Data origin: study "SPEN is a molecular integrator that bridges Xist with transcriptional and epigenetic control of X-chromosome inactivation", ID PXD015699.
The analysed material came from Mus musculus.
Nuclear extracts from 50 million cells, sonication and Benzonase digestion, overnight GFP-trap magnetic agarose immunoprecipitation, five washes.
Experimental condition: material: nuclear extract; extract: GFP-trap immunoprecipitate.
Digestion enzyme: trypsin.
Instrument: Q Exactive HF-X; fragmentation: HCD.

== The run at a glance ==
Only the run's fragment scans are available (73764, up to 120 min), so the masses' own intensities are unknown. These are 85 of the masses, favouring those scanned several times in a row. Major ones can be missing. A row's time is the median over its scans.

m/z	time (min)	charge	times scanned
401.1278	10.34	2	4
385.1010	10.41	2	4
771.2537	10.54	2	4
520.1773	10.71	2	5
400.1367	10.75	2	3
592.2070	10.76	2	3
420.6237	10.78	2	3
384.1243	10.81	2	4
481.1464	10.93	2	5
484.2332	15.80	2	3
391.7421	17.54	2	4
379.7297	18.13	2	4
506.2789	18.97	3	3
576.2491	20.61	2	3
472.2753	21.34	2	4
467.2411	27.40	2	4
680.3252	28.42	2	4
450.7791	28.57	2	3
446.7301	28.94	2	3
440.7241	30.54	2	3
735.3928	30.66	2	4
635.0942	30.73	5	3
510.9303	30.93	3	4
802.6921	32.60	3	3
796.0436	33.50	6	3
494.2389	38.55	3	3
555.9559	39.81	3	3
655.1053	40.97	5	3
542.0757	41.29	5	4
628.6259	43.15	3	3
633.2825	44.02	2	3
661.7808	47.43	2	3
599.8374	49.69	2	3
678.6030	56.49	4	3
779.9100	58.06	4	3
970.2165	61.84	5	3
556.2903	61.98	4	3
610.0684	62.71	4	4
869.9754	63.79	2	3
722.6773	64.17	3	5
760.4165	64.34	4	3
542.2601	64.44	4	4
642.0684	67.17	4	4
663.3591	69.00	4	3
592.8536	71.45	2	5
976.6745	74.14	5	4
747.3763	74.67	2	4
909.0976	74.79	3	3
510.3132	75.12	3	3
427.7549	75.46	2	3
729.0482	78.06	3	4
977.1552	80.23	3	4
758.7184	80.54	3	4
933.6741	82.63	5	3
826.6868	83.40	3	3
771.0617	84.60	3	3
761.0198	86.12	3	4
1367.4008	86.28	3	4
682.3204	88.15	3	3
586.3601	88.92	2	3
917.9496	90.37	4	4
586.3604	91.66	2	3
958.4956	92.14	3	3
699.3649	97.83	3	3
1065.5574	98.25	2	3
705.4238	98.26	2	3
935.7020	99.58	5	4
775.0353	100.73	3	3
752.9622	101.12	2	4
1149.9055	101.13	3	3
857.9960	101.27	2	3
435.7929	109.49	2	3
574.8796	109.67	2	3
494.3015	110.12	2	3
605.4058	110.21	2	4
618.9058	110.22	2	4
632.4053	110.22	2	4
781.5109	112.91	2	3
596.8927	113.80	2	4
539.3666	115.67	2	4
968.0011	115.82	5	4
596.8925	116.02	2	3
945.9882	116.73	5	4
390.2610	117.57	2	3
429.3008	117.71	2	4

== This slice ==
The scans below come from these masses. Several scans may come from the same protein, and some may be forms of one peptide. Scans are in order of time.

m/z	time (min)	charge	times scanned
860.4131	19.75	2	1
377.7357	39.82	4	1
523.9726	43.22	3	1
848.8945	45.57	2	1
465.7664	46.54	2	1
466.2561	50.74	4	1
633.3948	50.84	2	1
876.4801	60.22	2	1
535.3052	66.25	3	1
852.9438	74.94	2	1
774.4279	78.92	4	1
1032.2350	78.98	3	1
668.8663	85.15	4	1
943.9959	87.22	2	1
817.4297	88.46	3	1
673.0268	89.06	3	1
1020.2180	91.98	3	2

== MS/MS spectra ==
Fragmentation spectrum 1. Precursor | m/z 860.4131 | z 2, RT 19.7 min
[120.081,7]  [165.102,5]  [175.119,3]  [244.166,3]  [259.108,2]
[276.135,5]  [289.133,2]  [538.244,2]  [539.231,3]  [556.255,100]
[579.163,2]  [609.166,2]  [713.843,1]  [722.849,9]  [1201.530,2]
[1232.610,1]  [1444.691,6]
Explained peaks:
120.081  immonium F
244.166  y(2)
259.108  b(2)-NH3
276.135  b(2)
713.843  y(14)-H2O^2
722.849  y(14)^2
1232.610  y(12)
1444.691  y(14)
Likeliest peptide: FQPDGESDESGAKKPK
Conf.: 60%
Source protein: Pumilio homolog 3 (Pum3, Q8BKS9), if the peptide is right

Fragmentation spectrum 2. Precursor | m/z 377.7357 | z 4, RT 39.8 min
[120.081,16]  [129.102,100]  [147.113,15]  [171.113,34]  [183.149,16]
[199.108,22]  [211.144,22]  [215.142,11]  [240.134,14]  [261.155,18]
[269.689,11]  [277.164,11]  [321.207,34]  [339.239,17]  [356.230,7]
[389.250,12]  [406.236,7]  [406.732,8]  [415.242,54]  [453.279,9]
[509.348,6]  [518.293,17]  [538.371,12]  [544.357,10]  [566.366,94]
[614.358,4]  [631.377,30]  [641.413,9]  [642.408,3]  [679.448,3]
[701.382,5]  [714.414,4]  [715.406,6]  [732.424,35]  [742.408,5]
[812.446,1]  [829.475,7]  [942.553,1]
Explained peaks:
129.102  y(1)-H2O
147.113  y(1)
171.113  int(GL)
183.149  int(PL-CO)
199.108  int(PT)
211.144  int(PL)
261.155  y(2)
277.164  y(7)^3
339.239  int(LKP)
356.230  b(4)
389.250  y(3)
406.236  y(7)-H2O^2
406.732  y(7)-NH3^2
415.242  y(7)^2
453.279  b(5)
518.293  y(4)
538.371  a(6)
566.366  b(6)
631.377  y(5)
679.448  b(7)
714.414  y(6)-H2O
732.424  y(6)
812.446  y(7)-NH3
829.475  y(7)
942.553  y(8)
Likeliest peptide: GGLKPLIPTLEKNK
Conf.: 99%
Source protein: Pumilio homolog 3 (Pum3, Q8BKS9)

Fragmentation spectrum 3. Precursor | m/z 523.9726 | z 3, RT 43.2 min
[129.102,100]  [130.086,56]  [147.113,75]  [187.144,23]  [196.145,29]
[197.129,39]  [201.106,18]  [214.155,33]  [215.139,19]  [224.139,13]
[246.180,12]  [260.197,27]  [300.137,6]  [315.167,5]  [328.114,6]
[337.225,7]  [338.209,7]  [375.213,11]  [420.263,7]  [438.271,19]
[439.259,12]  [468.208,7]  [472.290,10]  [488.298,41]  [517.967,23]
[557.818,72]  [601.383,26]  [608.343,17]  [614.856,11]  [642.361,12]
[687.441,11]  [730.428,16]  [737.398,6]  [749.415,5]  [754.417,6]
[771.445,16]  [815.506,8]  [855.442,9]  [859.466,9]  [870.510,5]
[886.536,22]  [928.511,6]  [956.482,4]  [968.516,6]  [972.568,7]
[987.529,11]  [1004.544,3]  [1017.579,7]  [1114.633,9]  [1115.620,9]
Explained peaks:
129.102  y(1)-H2O
130.086  y(1)-NH3
147.113  y(1)
187.144  int(LT-CO)
197.129  int(LT-H2O)
214.155  a(2)
215.139  int(LT)
224.139  b(2)-H2O
260.197  y(2)
300.137  int(PMA)
337.225  b(3)-H2O
338.209  b(3)-NH3
438.271  b(4)-H2O
439.259  b(4)-NH3
517.967  prec-H2O^3
557.818  y(10)^2
608.343  y(11)^2
687.441  y(6)
737.398  b(7)-H2O
815.506  y(7)
886.536  y(8)
1017.579  y(9)
1114.633  y(10)
Likeliest peptide: QILTPMAQKEAVIK
Conf.: 99%
Source protein: Pumilio homolog 3 (Pum3, Q8BKS9)

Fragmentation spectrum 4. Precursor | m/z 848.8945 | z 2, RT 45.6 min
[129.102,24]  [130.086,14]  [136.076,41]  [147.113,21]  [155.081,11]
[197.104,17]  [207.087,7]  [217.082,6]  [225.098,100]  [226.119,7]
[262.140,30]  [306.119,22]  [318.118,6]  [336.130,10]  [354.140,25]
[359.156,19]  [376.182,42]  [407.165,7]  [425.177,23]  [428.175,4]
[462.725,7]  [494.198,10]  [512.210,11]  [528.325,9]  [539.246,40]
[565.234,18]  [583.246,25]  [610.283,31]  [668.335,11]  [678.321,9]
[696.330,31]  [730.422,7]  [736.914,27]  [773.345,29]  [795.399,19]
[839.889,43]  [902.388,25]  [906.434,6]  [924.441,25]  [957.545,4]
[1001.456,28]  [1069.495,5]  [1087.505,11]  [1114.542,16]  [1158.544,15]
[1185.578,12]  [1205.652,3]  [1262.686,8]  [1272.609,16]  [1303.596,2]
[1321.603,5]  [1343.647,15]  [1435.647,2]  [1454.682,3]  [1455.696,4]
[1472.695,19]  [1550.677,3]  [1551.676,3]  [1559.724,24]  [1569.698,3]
Explained peaks:
129.102  y(1)-H2O
130.086  y(1)-NH3
136.076  immonium Y
147.113  y(1)
197.104  a(2)
207.087  b(2)-H2O
217.082  int(SE)
225.098  b(2)
262.140  y(2)
336.130  b(3)-H2O
354.140  b(3)
359.156  y(3)-NH3
376.182  y(3)
407.165  b(4)-H2O
425.177  b(4)
462.725  b(9)^2
494.198  b(5)-H2O
512.210  b(5)
539.246  y(4)
565.234  b(6)-H2O
583.246  b(6)
610.283  y(5)
668.335  a(7)
678.321  b(7)-H2O
696.330  b(7)
773.345  y(6)
795.399  b(8)
839.889  prec-H2O^2
902.388  y(7)
906.434  b(9)-H2O
924.441  b(9)
1001.456  y(8)
1069.495  b(10)-H2O
1087.505  b(10)
1114.542  y(9)
1158.544  b(11)
1185.578  y(10)
1272.609  y(11)
1303.596  b(12)-H2O
1321.603  b(12)
1343.647  y(12)
1435.647  b(13)
1454.682  y(13)-H2O
1455.696  y(13)-H2O M+1
1472.695  y(13)
1550.677  b(14)
1551.676  b(14) M+1
1559.724  y(14)
Likeliest peptide: HSEASAIVEYAYNDK
Conf.: 99%
Source protein: Pumilio homolog 3 (Pum3, Q8BKS9)
Further peaks fit a co-eluting peptide: GPAPLGTFQVTTPQRK (2+, m/z 849.47): b(2) 155.081, b(3) 226.119, y(4) 528.325, y(6) 730.422, y(8) 957.545, y(11) 1262.686

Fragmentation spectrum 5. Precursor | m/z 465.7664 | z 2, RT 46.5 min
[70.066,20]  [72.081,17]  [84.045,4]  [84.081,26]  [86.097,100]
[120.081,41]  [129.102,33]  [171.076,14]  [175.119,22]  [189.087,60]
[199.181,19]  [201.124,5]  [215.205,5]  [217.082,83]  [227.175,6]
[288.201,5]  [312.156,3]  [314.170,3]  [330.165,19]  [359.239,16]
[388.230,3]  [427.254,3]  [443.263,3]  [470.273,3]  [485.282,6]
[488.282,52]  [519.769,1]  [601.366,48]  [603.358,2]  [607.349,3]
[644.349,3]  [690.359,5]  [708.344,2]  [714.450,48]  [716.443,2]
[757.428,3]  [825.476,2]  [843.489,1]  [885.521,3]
Explained peaks:
84.045  immonium E-H2O
86.097  immonium L/I
175.119  y(1)
189.087  a(2)
199.181  int(LI-CO)
217.082  b(2)
227.175  int(LI)
288.201  y(2)
312.156  b(3)-H2O
314.170  int(IEA)
330.165  b(3)
359.239  y(3)
427.254  int(LIEA)
470.273  y(4)-H2O
488.282  y(4)
601.366  y(5)
714.450  y(6)
825.476  y(7)-H2O
843.489  y(7)
Likeliest peptide: SELIEAIR
Conf.: 99%
Source protein: Pumilio homolog 3 (Pum3, Q8BKS9)

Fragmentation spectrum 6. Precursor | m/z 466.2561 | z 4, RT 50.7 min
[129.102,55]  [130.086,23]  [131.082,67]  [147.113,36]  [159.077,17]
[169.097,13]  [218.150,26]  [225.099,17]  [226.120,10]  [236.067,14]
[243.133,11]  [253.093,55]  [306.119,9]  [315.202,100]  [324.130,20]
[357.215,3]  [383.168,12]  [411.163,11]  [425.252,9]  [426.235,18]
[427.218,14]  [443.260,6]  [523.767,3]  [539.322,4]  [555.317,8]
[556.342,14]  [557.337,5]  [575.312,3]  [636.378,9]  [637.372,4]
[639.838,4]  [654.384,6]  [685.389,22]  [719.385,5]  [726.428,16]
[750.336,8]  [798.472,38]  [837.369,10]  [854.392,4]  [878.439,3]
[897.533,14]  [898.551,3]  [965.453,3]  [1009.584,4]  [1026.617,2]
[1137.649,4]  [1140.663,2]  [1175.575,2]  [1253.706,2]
Explained peaks:
129.102  y(1)-H2O
130.086  y(1)-NH3
131.082  a(2)
147.113  y(1)
159.077  b(2)
169.097  int(PA)
218.150  y(2)
225.099  int(DH-CO)
226.120  int(QP)
243.133  int(LE)
253.093  int(DH)
315.202  y(3)
324.130  int(ADH)
357.215  int(LDK)
383.168  a(4)
411.163  b(4)
425.252  y(4)-H2O
426.235  y(4)-NH3
427.218  int(PTLD)
443.260  y(4)
523.767  b(10)-H2O^2
539.322  y(5)-NH3
555.317  int(PTLDK)
556.342  y(5)
654.384  int(PTLDKV)
685.389  y(6)
726.428  y(13)^2
798.472  y(7)
837.369  b(8)
897.533  y(8)
1140.663  y(10)
Likeliest peptide: SADHPTLDKVLELQPAK
Conf.: 99%
Source protein: Pumilio homolog 3 (Pum3, Q8BKS9)

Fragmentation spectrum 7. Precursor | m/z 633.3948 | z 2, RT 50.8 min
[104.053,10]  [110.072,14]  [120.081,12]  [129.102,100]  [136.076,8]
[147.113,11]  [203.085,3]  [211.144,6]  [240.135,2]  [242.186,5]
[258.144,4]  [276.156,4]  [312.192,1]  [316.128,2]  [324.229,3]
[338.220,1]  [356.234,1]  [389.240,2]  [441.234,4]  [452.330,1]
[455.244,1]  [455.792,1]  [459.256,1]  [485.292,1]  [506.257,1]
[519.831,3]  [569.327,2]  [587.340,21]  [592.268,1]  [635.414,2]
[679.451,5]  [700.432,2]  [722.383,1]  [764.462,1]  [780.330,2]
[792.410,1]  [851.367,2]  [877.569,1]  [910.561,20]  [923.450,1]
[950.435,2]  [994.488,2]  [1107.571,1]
Against scan 2, the neutral mass is about 242.14 Da lighter. Recurring here: scan 2's b(7) and y(1). Shifted by that mass: that scan's y(4) to 276.156 (y(2) here), y(5) to 389.240 (y(3) here), y(7) to 587.340 (y(5) here), y(8) to 700.432 (y(6) here).
Explained peaks:
129.102  y(1)-H2O
147.113  y(1)
258.144  y(2)-H2O
276.156  y(2)
312.192  int(IPT)
324.229  int(PLI)
338.220  b(4)-H2O
389.240  y(3)
441.234  int(PTLE)
519.831  y(9)^2
569.327  y(5)-H2O
587.340  y(5)
635.414  int(PLIPTL)
679.451  b(7)
700.432  y(6)
910.561  y(8)
Likeliest peptide: GGLKPLIPTLEK
Conf.: 99%
Source protein: Pumilio homolog 3 (Pum3, Q8BKS9)

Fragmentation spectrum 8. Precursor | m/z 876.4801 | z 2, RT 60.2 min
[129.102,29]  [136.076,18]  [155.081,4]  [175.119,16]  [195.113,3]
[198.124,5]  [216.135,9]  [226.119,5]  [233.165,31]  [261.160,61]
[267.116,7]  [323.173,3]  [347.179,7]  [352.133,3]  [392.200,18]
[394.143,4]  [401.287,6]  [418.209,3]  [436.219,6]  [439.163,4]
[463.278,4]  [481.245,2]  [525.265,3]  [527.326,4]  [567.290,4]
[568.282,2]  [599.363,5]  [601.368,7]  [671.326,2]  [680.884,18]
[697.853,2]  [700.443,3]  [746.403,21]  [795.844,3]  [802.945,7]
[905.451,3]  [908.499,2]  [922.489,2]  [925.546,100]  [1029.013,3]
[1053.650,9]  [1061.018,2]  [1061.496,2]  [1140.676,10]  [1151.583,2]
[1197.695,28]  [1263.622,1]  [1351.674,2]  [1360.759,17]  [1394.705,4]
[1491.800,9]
Explained peaks:
136.076  immonium Y
175.119  y(1)
198.124  int(PQ-CO)
216.135  int(SK)
226.119  int(PQ)
233.165  a(2)
261.160  b(2)
352.133  int(MYG)
392.200  b(3)
401.287  y(3)
436.219  int(YGSK)
439.163  int(MYGS)
463.278  y(8)^2
525.265  int(PQVAE)
527.326  y(9)^2
567.290  b(10)-H2O^2
601.368  y(5)
680.884  y(12)^2
746.403  y(13)^2
802.945  y(14)^2
925.546  y(8)
1053.650  y(9)
1140.676  y(10)
1151.583  b(10)
1197.695  y(11)
1351.674  b(12)
1360.759  y(12)
1491.800  y(13)
Likeliest peptide: FLMYGSKPQVAEIIR
Conf.: 99%
Source protein: Pumilio homolog 3 (Pum3, Q8BKS9)

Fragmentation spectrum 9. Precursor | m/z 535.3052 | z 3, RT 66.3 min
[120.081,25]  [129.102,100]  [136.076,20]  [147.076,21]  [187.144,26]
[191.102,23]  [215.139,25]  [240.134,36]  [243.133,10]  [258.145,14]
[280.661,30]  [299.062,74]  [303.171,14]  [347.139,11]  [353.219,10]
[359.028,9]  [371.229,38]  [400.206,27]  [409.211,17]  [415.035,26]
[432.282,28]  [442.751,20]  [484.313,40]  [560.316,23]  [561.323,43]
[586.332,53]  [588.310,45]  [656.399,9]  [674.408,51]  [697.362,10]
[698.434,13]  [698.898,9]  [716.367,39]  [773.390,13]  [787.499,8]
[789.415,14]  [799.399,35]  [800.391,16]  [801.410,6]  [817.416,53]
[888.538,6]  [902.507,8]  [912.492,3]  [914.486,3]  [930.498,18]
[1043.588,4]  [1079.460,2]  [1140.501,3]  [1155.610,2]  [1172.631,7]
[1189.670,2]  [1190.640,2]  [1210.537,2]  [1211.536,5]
Explained peaks:
147.076  a(2)
187.144  int(TL-CO)
191.102  y(2)
215.139  int(TL)
240.134  int(EK-H2O)
243.133  int(LE)
258.145  int(EK)
353.219  int(LEK-H2O)
371.229  int(LEK)
400.206  b(8)-H2O^2
409.211  b(8)^2
432.282  y(4)
484.313  int(LLEK)
560.316  a(6)
561.323  y(5)
588.310  b(6)
656.399  y(6)-H2O
674.408  y(6)
698.898  b(13)-NH3^2
716.367  b(7)
787.499  y(7)
789.415  a(8)
799.399  b(8)-H2O
800.391  b(8)-NH3
817.416  b(8)
888.538  y(8)
902.507  a(9)
912.492  b(9)-H2O
930.498  b(9)
1043.588  b(10)
1155.610  b(11)-NH3
1172.631  b(11)
Likeliest peptide: SSSRGIQTLLEKLTA
Conf.: 99%
Source protein: Pumilio homolog 3 (Pum3, Q8BKS9)

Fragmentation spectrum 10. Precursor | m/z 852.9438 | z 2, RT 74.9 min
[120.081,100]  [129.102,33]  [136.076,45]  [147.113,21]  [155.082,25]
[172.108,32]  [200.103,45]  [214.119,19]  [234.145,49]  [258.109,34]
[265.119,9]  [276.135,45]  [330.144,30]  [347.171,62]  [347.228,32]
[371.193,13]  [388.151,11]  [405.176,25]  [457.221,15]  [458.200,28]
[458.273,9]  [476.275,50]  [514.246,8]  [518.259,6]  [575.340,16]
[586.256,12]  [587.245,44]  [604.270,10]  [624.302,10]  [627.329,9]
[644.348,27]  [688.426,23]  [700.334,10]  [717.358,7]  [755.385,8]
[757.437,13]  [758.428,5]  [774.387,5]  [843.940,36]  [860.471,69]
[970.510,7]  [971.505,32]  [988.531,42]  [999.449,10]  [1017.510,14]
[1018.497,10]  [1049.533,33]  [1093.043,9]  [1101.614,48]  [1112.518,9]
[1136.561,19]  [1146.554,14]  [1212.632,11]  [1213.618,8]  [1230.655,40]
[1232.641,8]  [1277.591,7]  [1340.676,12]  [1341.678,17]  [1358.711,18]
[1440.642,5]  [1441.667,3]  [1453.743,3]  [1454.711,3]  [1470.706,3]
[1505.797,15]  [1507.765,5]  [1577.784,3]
Explained peaks:
120.081  immonium F
129.102  y(1)-H2O
147.113  y(1)
172.108  a(2)
200.103  b(2)
234.145  y(2)
258.109  int(QE)
276.135  int(FQ)
330.144  b(3)-NH3
347.171  b(3)
347.228  y(3)
371.193  int(QEL)
405.176  int(FQE)
457.221  b(4)-H2O
458.200  b(4)-NH3
476.275  y(4)
518.259  int(FQEL)
575.340  y(5)
586.256  b(5)-H2O
587.245  b(5)-NH3
604.270  b(5)
688.426  y(6)
700.334  b(6)-NH3
717.358  b(6)
843.940  prec-H2O^2
860.471  y(8)
970.510  y(9)-H2O
971.505  y(9)-NH3
988.531  y(9)
999.449  b(9)-H2O
1101.614  y(10)
1212.632  y(11)-H2O
1213.618  y(11)-NH3
1230.655  y(11)
1341.678  y(12)-NH3
1358.711  y(12)
1453.743  b(13)-H2O
1454.711  b(13)-NH3
1505.797  y(13)
Likeliest peptide: QAFQELQGDLVELSK
Conf.: 99%
Source protein: Pumilio homolog 3 (Pum3, Q8BKS9)

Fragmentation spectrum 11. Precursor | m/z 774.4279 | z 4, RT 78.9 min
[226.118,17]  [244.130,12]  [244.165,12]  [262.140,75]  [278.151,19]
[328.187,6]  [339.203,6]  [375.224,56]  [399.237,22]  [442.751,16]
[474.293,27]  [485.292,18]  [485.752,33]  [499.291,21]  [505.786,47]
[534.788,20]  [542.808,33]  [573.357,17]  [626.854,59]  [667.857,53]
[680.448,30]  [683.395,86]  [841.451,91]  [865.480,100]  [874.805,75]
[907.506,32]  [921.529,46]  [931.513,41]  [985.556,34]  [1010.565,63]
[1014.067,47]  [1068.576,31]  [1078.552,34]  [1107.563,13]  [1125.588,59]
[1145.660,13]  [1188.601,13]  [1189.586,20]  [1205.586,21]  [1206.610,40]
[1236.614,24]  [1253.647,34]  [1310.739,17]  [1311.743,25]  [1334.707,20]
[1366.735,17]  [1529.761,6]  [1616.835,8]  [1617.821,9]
Explained peaks:
244.130  y(2)-H2O
262.140  y(2)
328.187  int(EVV)
375.224  y(3)
399.237  b(6)^2
442.751  b(7)^2
474.293  y(4)
499.291  b(8)^2
534.788  y(9)^2
542.808  b(9)^2
573.357  y(5)
626.854  b(11)^2
683.395  b(12)^2
841.451  b(22)^3
907.506  b(24)^3
921.529  b(16)^2
931.513  y(8)
985.556  b(17)^2
1014.067  b(18)^2
1068.576  y(9)
1125.588  y(10)
1236.614  y(11)-NH3
1253.647  y(11)
1366.735  y(12)
1616.835  y(14)
Likeliest peptide: RRELLESISPALLSYLQGHTQEVVLDK
Conf.: 99%
Source protein: Pumilio homolog 3 (Pum3, Q8BKS9)

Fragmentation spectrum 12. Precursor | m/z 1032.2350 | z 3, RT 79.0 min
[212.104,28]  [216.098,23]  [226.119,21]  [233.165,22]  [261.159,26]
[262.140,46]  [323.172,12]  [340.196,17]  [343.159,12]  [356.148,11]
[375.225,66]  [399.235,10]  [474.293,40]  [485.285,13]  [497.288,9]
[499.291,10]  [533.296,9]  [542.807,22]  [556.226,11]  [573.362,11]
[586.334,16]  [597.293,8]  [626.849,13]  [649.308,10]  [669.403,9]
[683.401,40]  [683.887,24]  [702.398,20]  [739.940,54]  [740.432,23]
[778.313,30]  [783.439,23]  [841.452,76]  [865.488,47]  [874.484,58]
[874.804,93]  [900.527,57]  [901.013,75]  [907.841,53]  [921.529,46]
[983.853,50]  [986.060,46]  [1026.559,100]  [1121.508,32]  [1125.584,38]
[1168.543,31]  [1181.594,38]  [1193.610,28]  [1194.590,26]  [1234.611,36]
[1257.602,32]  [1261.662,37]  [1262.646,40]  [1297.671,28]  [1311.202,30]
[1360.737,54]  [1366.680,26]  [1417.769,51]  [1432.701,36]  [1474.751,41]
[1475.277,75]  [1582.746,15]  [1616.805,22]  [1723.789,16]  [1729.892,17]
The same neutral mass as scan 11, in a different charge state and at about the same time. Shared peaks include that scan's b(12)^2, b(16)^2, y(2), y(3), y(4), y(5), y(10) and y(14).
Explained peaks:
262.140  y(2)
375.225  y(3)
399.235  b(6)^2
474.293  y(4)
499.291  b(8)^2
542.807  b(9)^2
573.362  y(5)
626.849  b(11)^2
683.401  b(12)^2
702.398  y(6)
739.940  b(13)^2
783.439  b(14)^2
921.529  b(16)^2
1026.559  prec-NH3^3
1125.584  y(10)
1261.662  b(22)^2
1311.202  b(23)^2
1360.737  b(24)^2
1616.805  y(14)
1729.892  y(15)
Likeliest peptide: RRELLESISPALLSYLQGHTQEVVLDK
Conf.: 99%
Source protein: Pumilio homolog 3 (Pum3, Q8BKS9)

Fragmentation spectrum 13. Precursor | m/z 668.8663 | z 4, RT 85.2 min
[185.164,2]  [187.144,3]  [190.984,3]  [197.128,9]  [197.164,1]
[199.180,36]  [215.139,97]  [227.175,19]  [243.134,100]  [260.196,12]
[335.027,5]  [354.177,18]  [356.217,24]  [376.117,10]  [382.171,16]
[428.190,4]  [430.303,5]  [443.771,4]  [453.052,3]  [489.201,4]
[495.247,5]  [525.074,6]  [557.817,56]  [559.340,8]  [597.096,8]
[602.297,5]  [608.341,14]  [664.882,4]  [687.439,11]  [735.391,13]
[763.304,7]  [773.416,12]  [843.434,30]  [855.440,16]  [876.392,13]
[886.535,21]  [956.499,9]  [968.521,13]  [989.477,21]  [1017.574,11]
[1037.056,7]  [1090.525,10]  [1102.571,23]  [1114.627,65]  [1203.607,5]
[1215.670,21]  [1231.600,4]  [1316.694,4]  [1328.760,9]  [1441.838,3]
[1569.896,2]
Compared with scan 3, the neutral mass is about 1102.54 Da heavier. Recurring here: that scan's y(2), y(6), y(8), y(9), y(10), y(10)^2 and y(11)^2.
Explained peaks:
199.180  int(LI-CO)
215.139  a(2)
227.175  int(LI)
243.134  b(2)
260.196  y(2)
356.217  b(3)
376.117  int(MDE)
430.303  y(4)
443.771  y(8)^2
489.201  int(IMDE)
557.817  y(10)^2
559.340  y(5)
608.341  y(11)^2
664.882  y(12)^2
687.439  y(6)
735.391  y(19)^3
886.535  y(8)
1017.574  y(9)
1037.056  y(18)^2
1102.571  y(19)^2
1114.627  y(10)
1203.607  a(10)
1215.670  y(11)
1231.600  b(10)
1328.760  y(12)
1441.838  y(13)
1569.896  y(14)
Likeliest peptide: LELIMDEMKQILTPMAQKEAVIK
Conf.: 99%
Source protein: Pumilio homolog 3 (Pum3, Q8BKS9)

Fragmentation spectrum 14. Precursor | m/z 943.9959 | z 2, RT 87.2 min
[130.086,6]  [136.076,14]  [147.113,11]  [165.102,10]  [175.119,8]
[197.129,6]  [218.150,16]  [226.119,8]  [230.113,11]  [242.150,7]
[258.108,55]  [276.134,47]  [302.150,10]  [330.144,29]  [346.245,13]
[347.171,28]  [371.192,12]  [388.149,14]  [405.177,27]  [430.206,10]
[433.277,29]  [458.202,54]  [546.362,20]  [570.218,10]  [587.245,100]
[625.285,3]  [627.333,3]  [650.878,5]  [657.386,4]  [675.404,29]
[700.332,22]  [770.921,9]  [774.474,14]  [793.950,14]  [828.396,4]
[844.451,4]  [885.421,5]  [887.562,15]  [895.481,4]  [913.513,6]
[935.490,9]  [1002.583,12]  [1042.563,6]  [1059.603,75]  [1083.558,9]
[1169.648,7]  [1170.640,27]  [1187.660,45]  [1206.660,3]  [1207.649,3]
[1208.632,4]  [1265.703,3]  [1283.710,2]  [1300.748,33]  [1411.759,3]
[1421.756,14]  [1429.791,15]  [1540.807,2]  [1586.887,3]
Explained peaks:
130.086  y(1)-NH3
147.113  y(1)
218.150  y(2)
230.113  int(QE-CO)
242.150  int(LQ)
258.108  int(QE)
276.134  int(FQ)
302.150  a(3)
330.144  b(3)
346.245  y(3)
347.171  int(AFQ)
371.192  int(QEL)
405.177  int(FQE)
430.206  a(4)
433.277  y(4)
458.202  b(4)
546.362  y(5)
570.218  b(5)-NH3
587.245  b(5)
650.878  y(12)^2
657.386  y(6)-H2O
675.404  y(6)
700.332  b(6)
770.921  y(14)-NH3^2
774.474  y(7)
828.396  b(7)
844.451  y(15)-NH3^2
885.421  b(8)
887.562  y(8)
935.490  prec-NH3^2
1002.583  y(9)
1059.603  y(10)
1169.648  y(11)-H2O
1170.640  y(11)-NH3
1187.660  y(11)
1283.710  y(12)-NH3
1300.748  y(12)
1429.791  y(13)
1540.807  y(14)-NH3
Likeliest peptide: [Gln->pyro-Glu]-QAFQELQGDLVELSKAK
Conf.: 99%
Source protein: Pumilio homolog 3 (Pum3, Q8BKS9)

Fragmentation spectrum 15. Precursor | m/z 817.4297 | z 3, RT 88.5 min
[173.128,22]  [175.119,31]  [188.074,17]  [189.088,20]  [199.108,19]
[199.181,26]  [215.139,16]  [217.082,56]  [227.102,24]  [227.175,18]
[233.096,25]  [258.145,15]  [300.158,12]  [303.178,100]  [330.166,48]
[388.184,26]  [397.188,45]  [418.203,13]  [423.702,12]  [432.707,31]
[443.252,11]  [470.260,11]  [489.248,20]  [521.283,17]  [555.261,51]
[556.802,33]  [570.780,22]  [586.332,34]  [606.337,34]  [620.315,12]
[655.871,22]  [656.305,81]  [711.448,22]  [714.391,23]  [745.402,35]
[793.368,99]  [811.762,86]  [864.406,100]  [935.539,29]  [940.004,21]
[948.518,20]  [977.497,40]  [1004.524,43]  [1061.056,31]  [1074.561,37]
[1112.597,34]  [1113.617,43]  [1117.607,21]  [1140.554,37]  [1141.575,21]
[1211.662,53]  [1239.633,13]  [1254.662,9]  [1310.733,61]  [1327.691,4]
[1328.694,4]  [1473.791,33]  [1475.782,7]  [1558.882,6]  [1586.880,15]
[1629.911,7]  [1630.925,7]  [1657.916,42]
Relative to scan 5, this peptide measures about 1519.75 Da heavier. Shared peaks include scan 5's b(2), b(3) and y(1).
Explained peaks:
175.119  y(1)
189.088  a(2)
199.181  int(LI-CO)
217.082  b(2)
227.175  int(LI)
300.158  int(EAV)
303.178  y(3)
330.166  b(3)
388.184  y(7)-H2O^2
397.188  y(7)^2
418.203  y(4)
423.702  y(8)-H2O^2
432.707  y(8)^2
443.252  b(4)
489.248  y(9)^2
521.283  b(9)^2
555.261  y(5)
556.802  b(10)^2
570.780  y(10)^2
606.337  b(11)^2
620.315  y(11)^2
655.871  b(12)^2
656.305  y(6)
745.402  y(20)^3
793.368  y(7)
811.762  prec-NH3^3
864.406  y(8)
940.004  y(17)^2
948.518  b(17)^2
977.497  y(9)
1004.524  y(18)^2
1061.056  y(19)^2
1074.561  b(19)^2
1112.597  b(10)
1117.607  y(20)^2
1140.554  y(10)
1211.662  b(11)
1239.633  y(11)
1310.733  b(12)
1473.791  b(13)
1558.882  a(14)
1586.880  b(14)
1629.911  a(15)
1630.925  a(15) M+1
1657.916  b(15)
Likeliest peptide: SELIEAIREAVVYLAHTHDGAR
Conf.: 99%
Source protein: Pumilio homolog 3 (Pum3, Q8BKS9)

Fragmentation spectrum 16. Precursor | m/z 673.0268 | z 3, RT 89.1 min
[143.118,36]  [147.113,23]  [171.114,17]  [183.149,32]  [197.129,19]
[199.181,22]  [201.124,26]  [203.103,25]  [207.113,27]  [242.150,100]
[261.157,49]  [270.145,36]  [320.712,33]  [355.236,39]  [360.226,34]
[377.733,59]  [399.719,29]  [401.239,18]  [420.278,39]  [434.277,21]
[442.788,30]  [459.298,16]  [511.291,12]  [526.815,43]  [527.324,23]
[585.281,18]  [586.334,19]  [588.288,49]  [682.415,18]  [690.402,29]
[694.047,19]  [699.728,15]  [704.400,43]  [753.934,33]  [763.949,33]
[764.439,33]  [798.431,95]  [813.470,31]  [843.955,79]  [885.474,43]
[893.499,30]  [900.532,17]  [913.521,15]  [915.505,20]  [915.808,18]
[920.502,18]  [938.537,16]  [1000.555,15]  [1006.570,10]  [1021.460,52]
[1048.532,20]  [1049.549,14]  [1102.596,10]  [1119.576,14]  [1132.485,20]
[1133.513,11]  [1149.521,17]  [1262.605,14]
Explained peaks:
147.113  y(1)
242.150  b(3)
261.157  y(2)
355.236  b(4)
360.226  y(3)
401.239  int(ILSS)
459.298  y(4)
1021.460  y(9)
1132.485  y(10)-NH3
1149.521  y(10)
1262.605  y(11)
Likeliest peptide: GAIILSSLLQSCDQEVVNK
Conf.: 99%
Source protein: Pumilio homolog 3 (Pum3, Q8BKS9)

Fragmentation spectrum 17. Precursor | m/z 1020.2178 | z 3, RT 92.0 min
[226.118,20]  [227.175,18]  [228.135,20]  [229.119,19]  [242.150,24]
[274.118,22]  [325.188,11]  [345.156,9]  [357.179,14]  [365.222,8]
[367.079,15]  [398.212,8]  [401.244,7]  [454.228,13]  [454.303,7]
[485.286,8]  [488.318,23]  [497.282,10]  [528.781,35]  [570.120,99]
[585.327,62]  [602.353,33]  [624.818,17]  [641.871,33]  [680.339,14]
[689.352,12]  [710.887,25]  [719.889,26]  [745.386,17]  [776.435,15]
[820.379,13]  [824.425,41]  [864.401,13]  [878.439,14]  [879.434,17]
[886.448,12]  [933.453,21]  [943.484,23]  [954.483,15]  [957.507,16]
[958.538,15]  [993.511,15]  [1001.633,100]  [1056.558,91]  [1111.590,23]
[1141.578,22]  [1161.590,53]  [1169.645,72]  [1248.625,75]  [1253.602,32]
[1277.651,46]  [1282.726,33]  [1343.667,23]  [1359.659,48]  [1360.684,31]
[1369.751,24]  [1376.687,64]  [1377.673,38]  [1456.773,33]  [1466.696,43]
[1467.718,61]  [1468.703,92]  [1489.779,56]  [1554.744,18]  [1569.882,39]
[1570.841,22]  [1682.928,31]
Explained peaks:
227.175  int(II)
228.135  int(IN)
229.119  int(EV)
242.150  int(LQ)
274.118  b(2)
345.156  b(3)
357.179  int(QEV)
488.318  y(4)
528.781  b(10)^2
585.327  b(11)^2
624.818  y(11)^2
641.871  b(12)^2
680.339  y(12)-NH3^2
719.889  b(14)-H2O^2
745.386  y(13)^2
776.435  b(15)-H2O^2
943.484  b(9)
1056.558  b(10)
1161.590  y(10)
1169.645  b(11)
1248.625  y(11)
1277.651  b(24)-NH3^2
1282.726  b(12)
1359.659  y(12)-NH3
1369.751  b(13)
1376.687  y(12)
1456.773  b(14)
1489.779  y(13)
1569.882  b(15)
1682.928  b(16)
Likeliest peptide: SWASINRGAIILSSLLQSCDQEVVNKVK
Conf.: 90%
Source protein: Pumilio homolog 3 (Pum3, Q8BKS9)

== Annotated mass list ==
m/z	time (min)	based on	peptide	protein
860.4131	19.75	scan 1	FQPDGESDESGAKKPK (uncertain)	Pum3, if the peptide is right
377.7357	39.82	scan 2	GGLKPLIPTLEKNK	Pum3
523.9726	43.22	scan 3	QILTPMAQKEAVIK	Pum3
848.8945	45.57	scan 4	HSEASAIVEYAYNDK	Pum3
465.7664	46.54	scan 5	SELIEAIR	Pum3
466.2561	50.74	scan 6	SADHPTLDKVLELQPAK	Pum3
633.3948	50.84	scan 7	GGLKPLIPTLEK	Pum3
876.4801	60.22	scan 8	FLMYGSKPQVAEIIR	Pum3
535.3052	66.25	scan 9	SSSRGIQTLLEKLTA	Pum3
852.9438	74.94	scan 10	QAFQELQGDLVELSK	Pum3
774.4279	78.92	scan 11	RRELLESISPALLSYLQGHTQEVVLDK	Pum3
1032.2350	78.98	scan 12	RRELLESISPALLSYLQGHTQEVVLDK	Pum3
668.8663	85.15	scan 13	LELIMDEMKQILTPMAQKEAVIK	Pum3
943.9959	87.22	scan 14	[Gln->pyro-Glu]-QAFQELQGDLVELSKAK	Pum3
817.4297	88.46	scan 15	SELIEAIREAVVYLAHTHDGAR	Pum3
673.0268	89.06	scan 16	GAIILSSLLQSCDQEVVNK	Pum3
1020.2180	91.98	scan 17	SWASINRGAIILSSLLQSCDQEVVNKVK	Pum3

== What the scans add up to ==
- Scans 2, 3, 4, 5, 6, 7, 8, 9, 10, 11, 12, 13, 14, 15, 16 and 17: 15 peptides of Pumilio homolog 3 (Pum3, Q8BKS9). These scans cover residues 196-212, 221-235, 247-261, 284-323, 344-365, 478-504 and 591-647 of its 647 residues. Scan 1 may belong here too.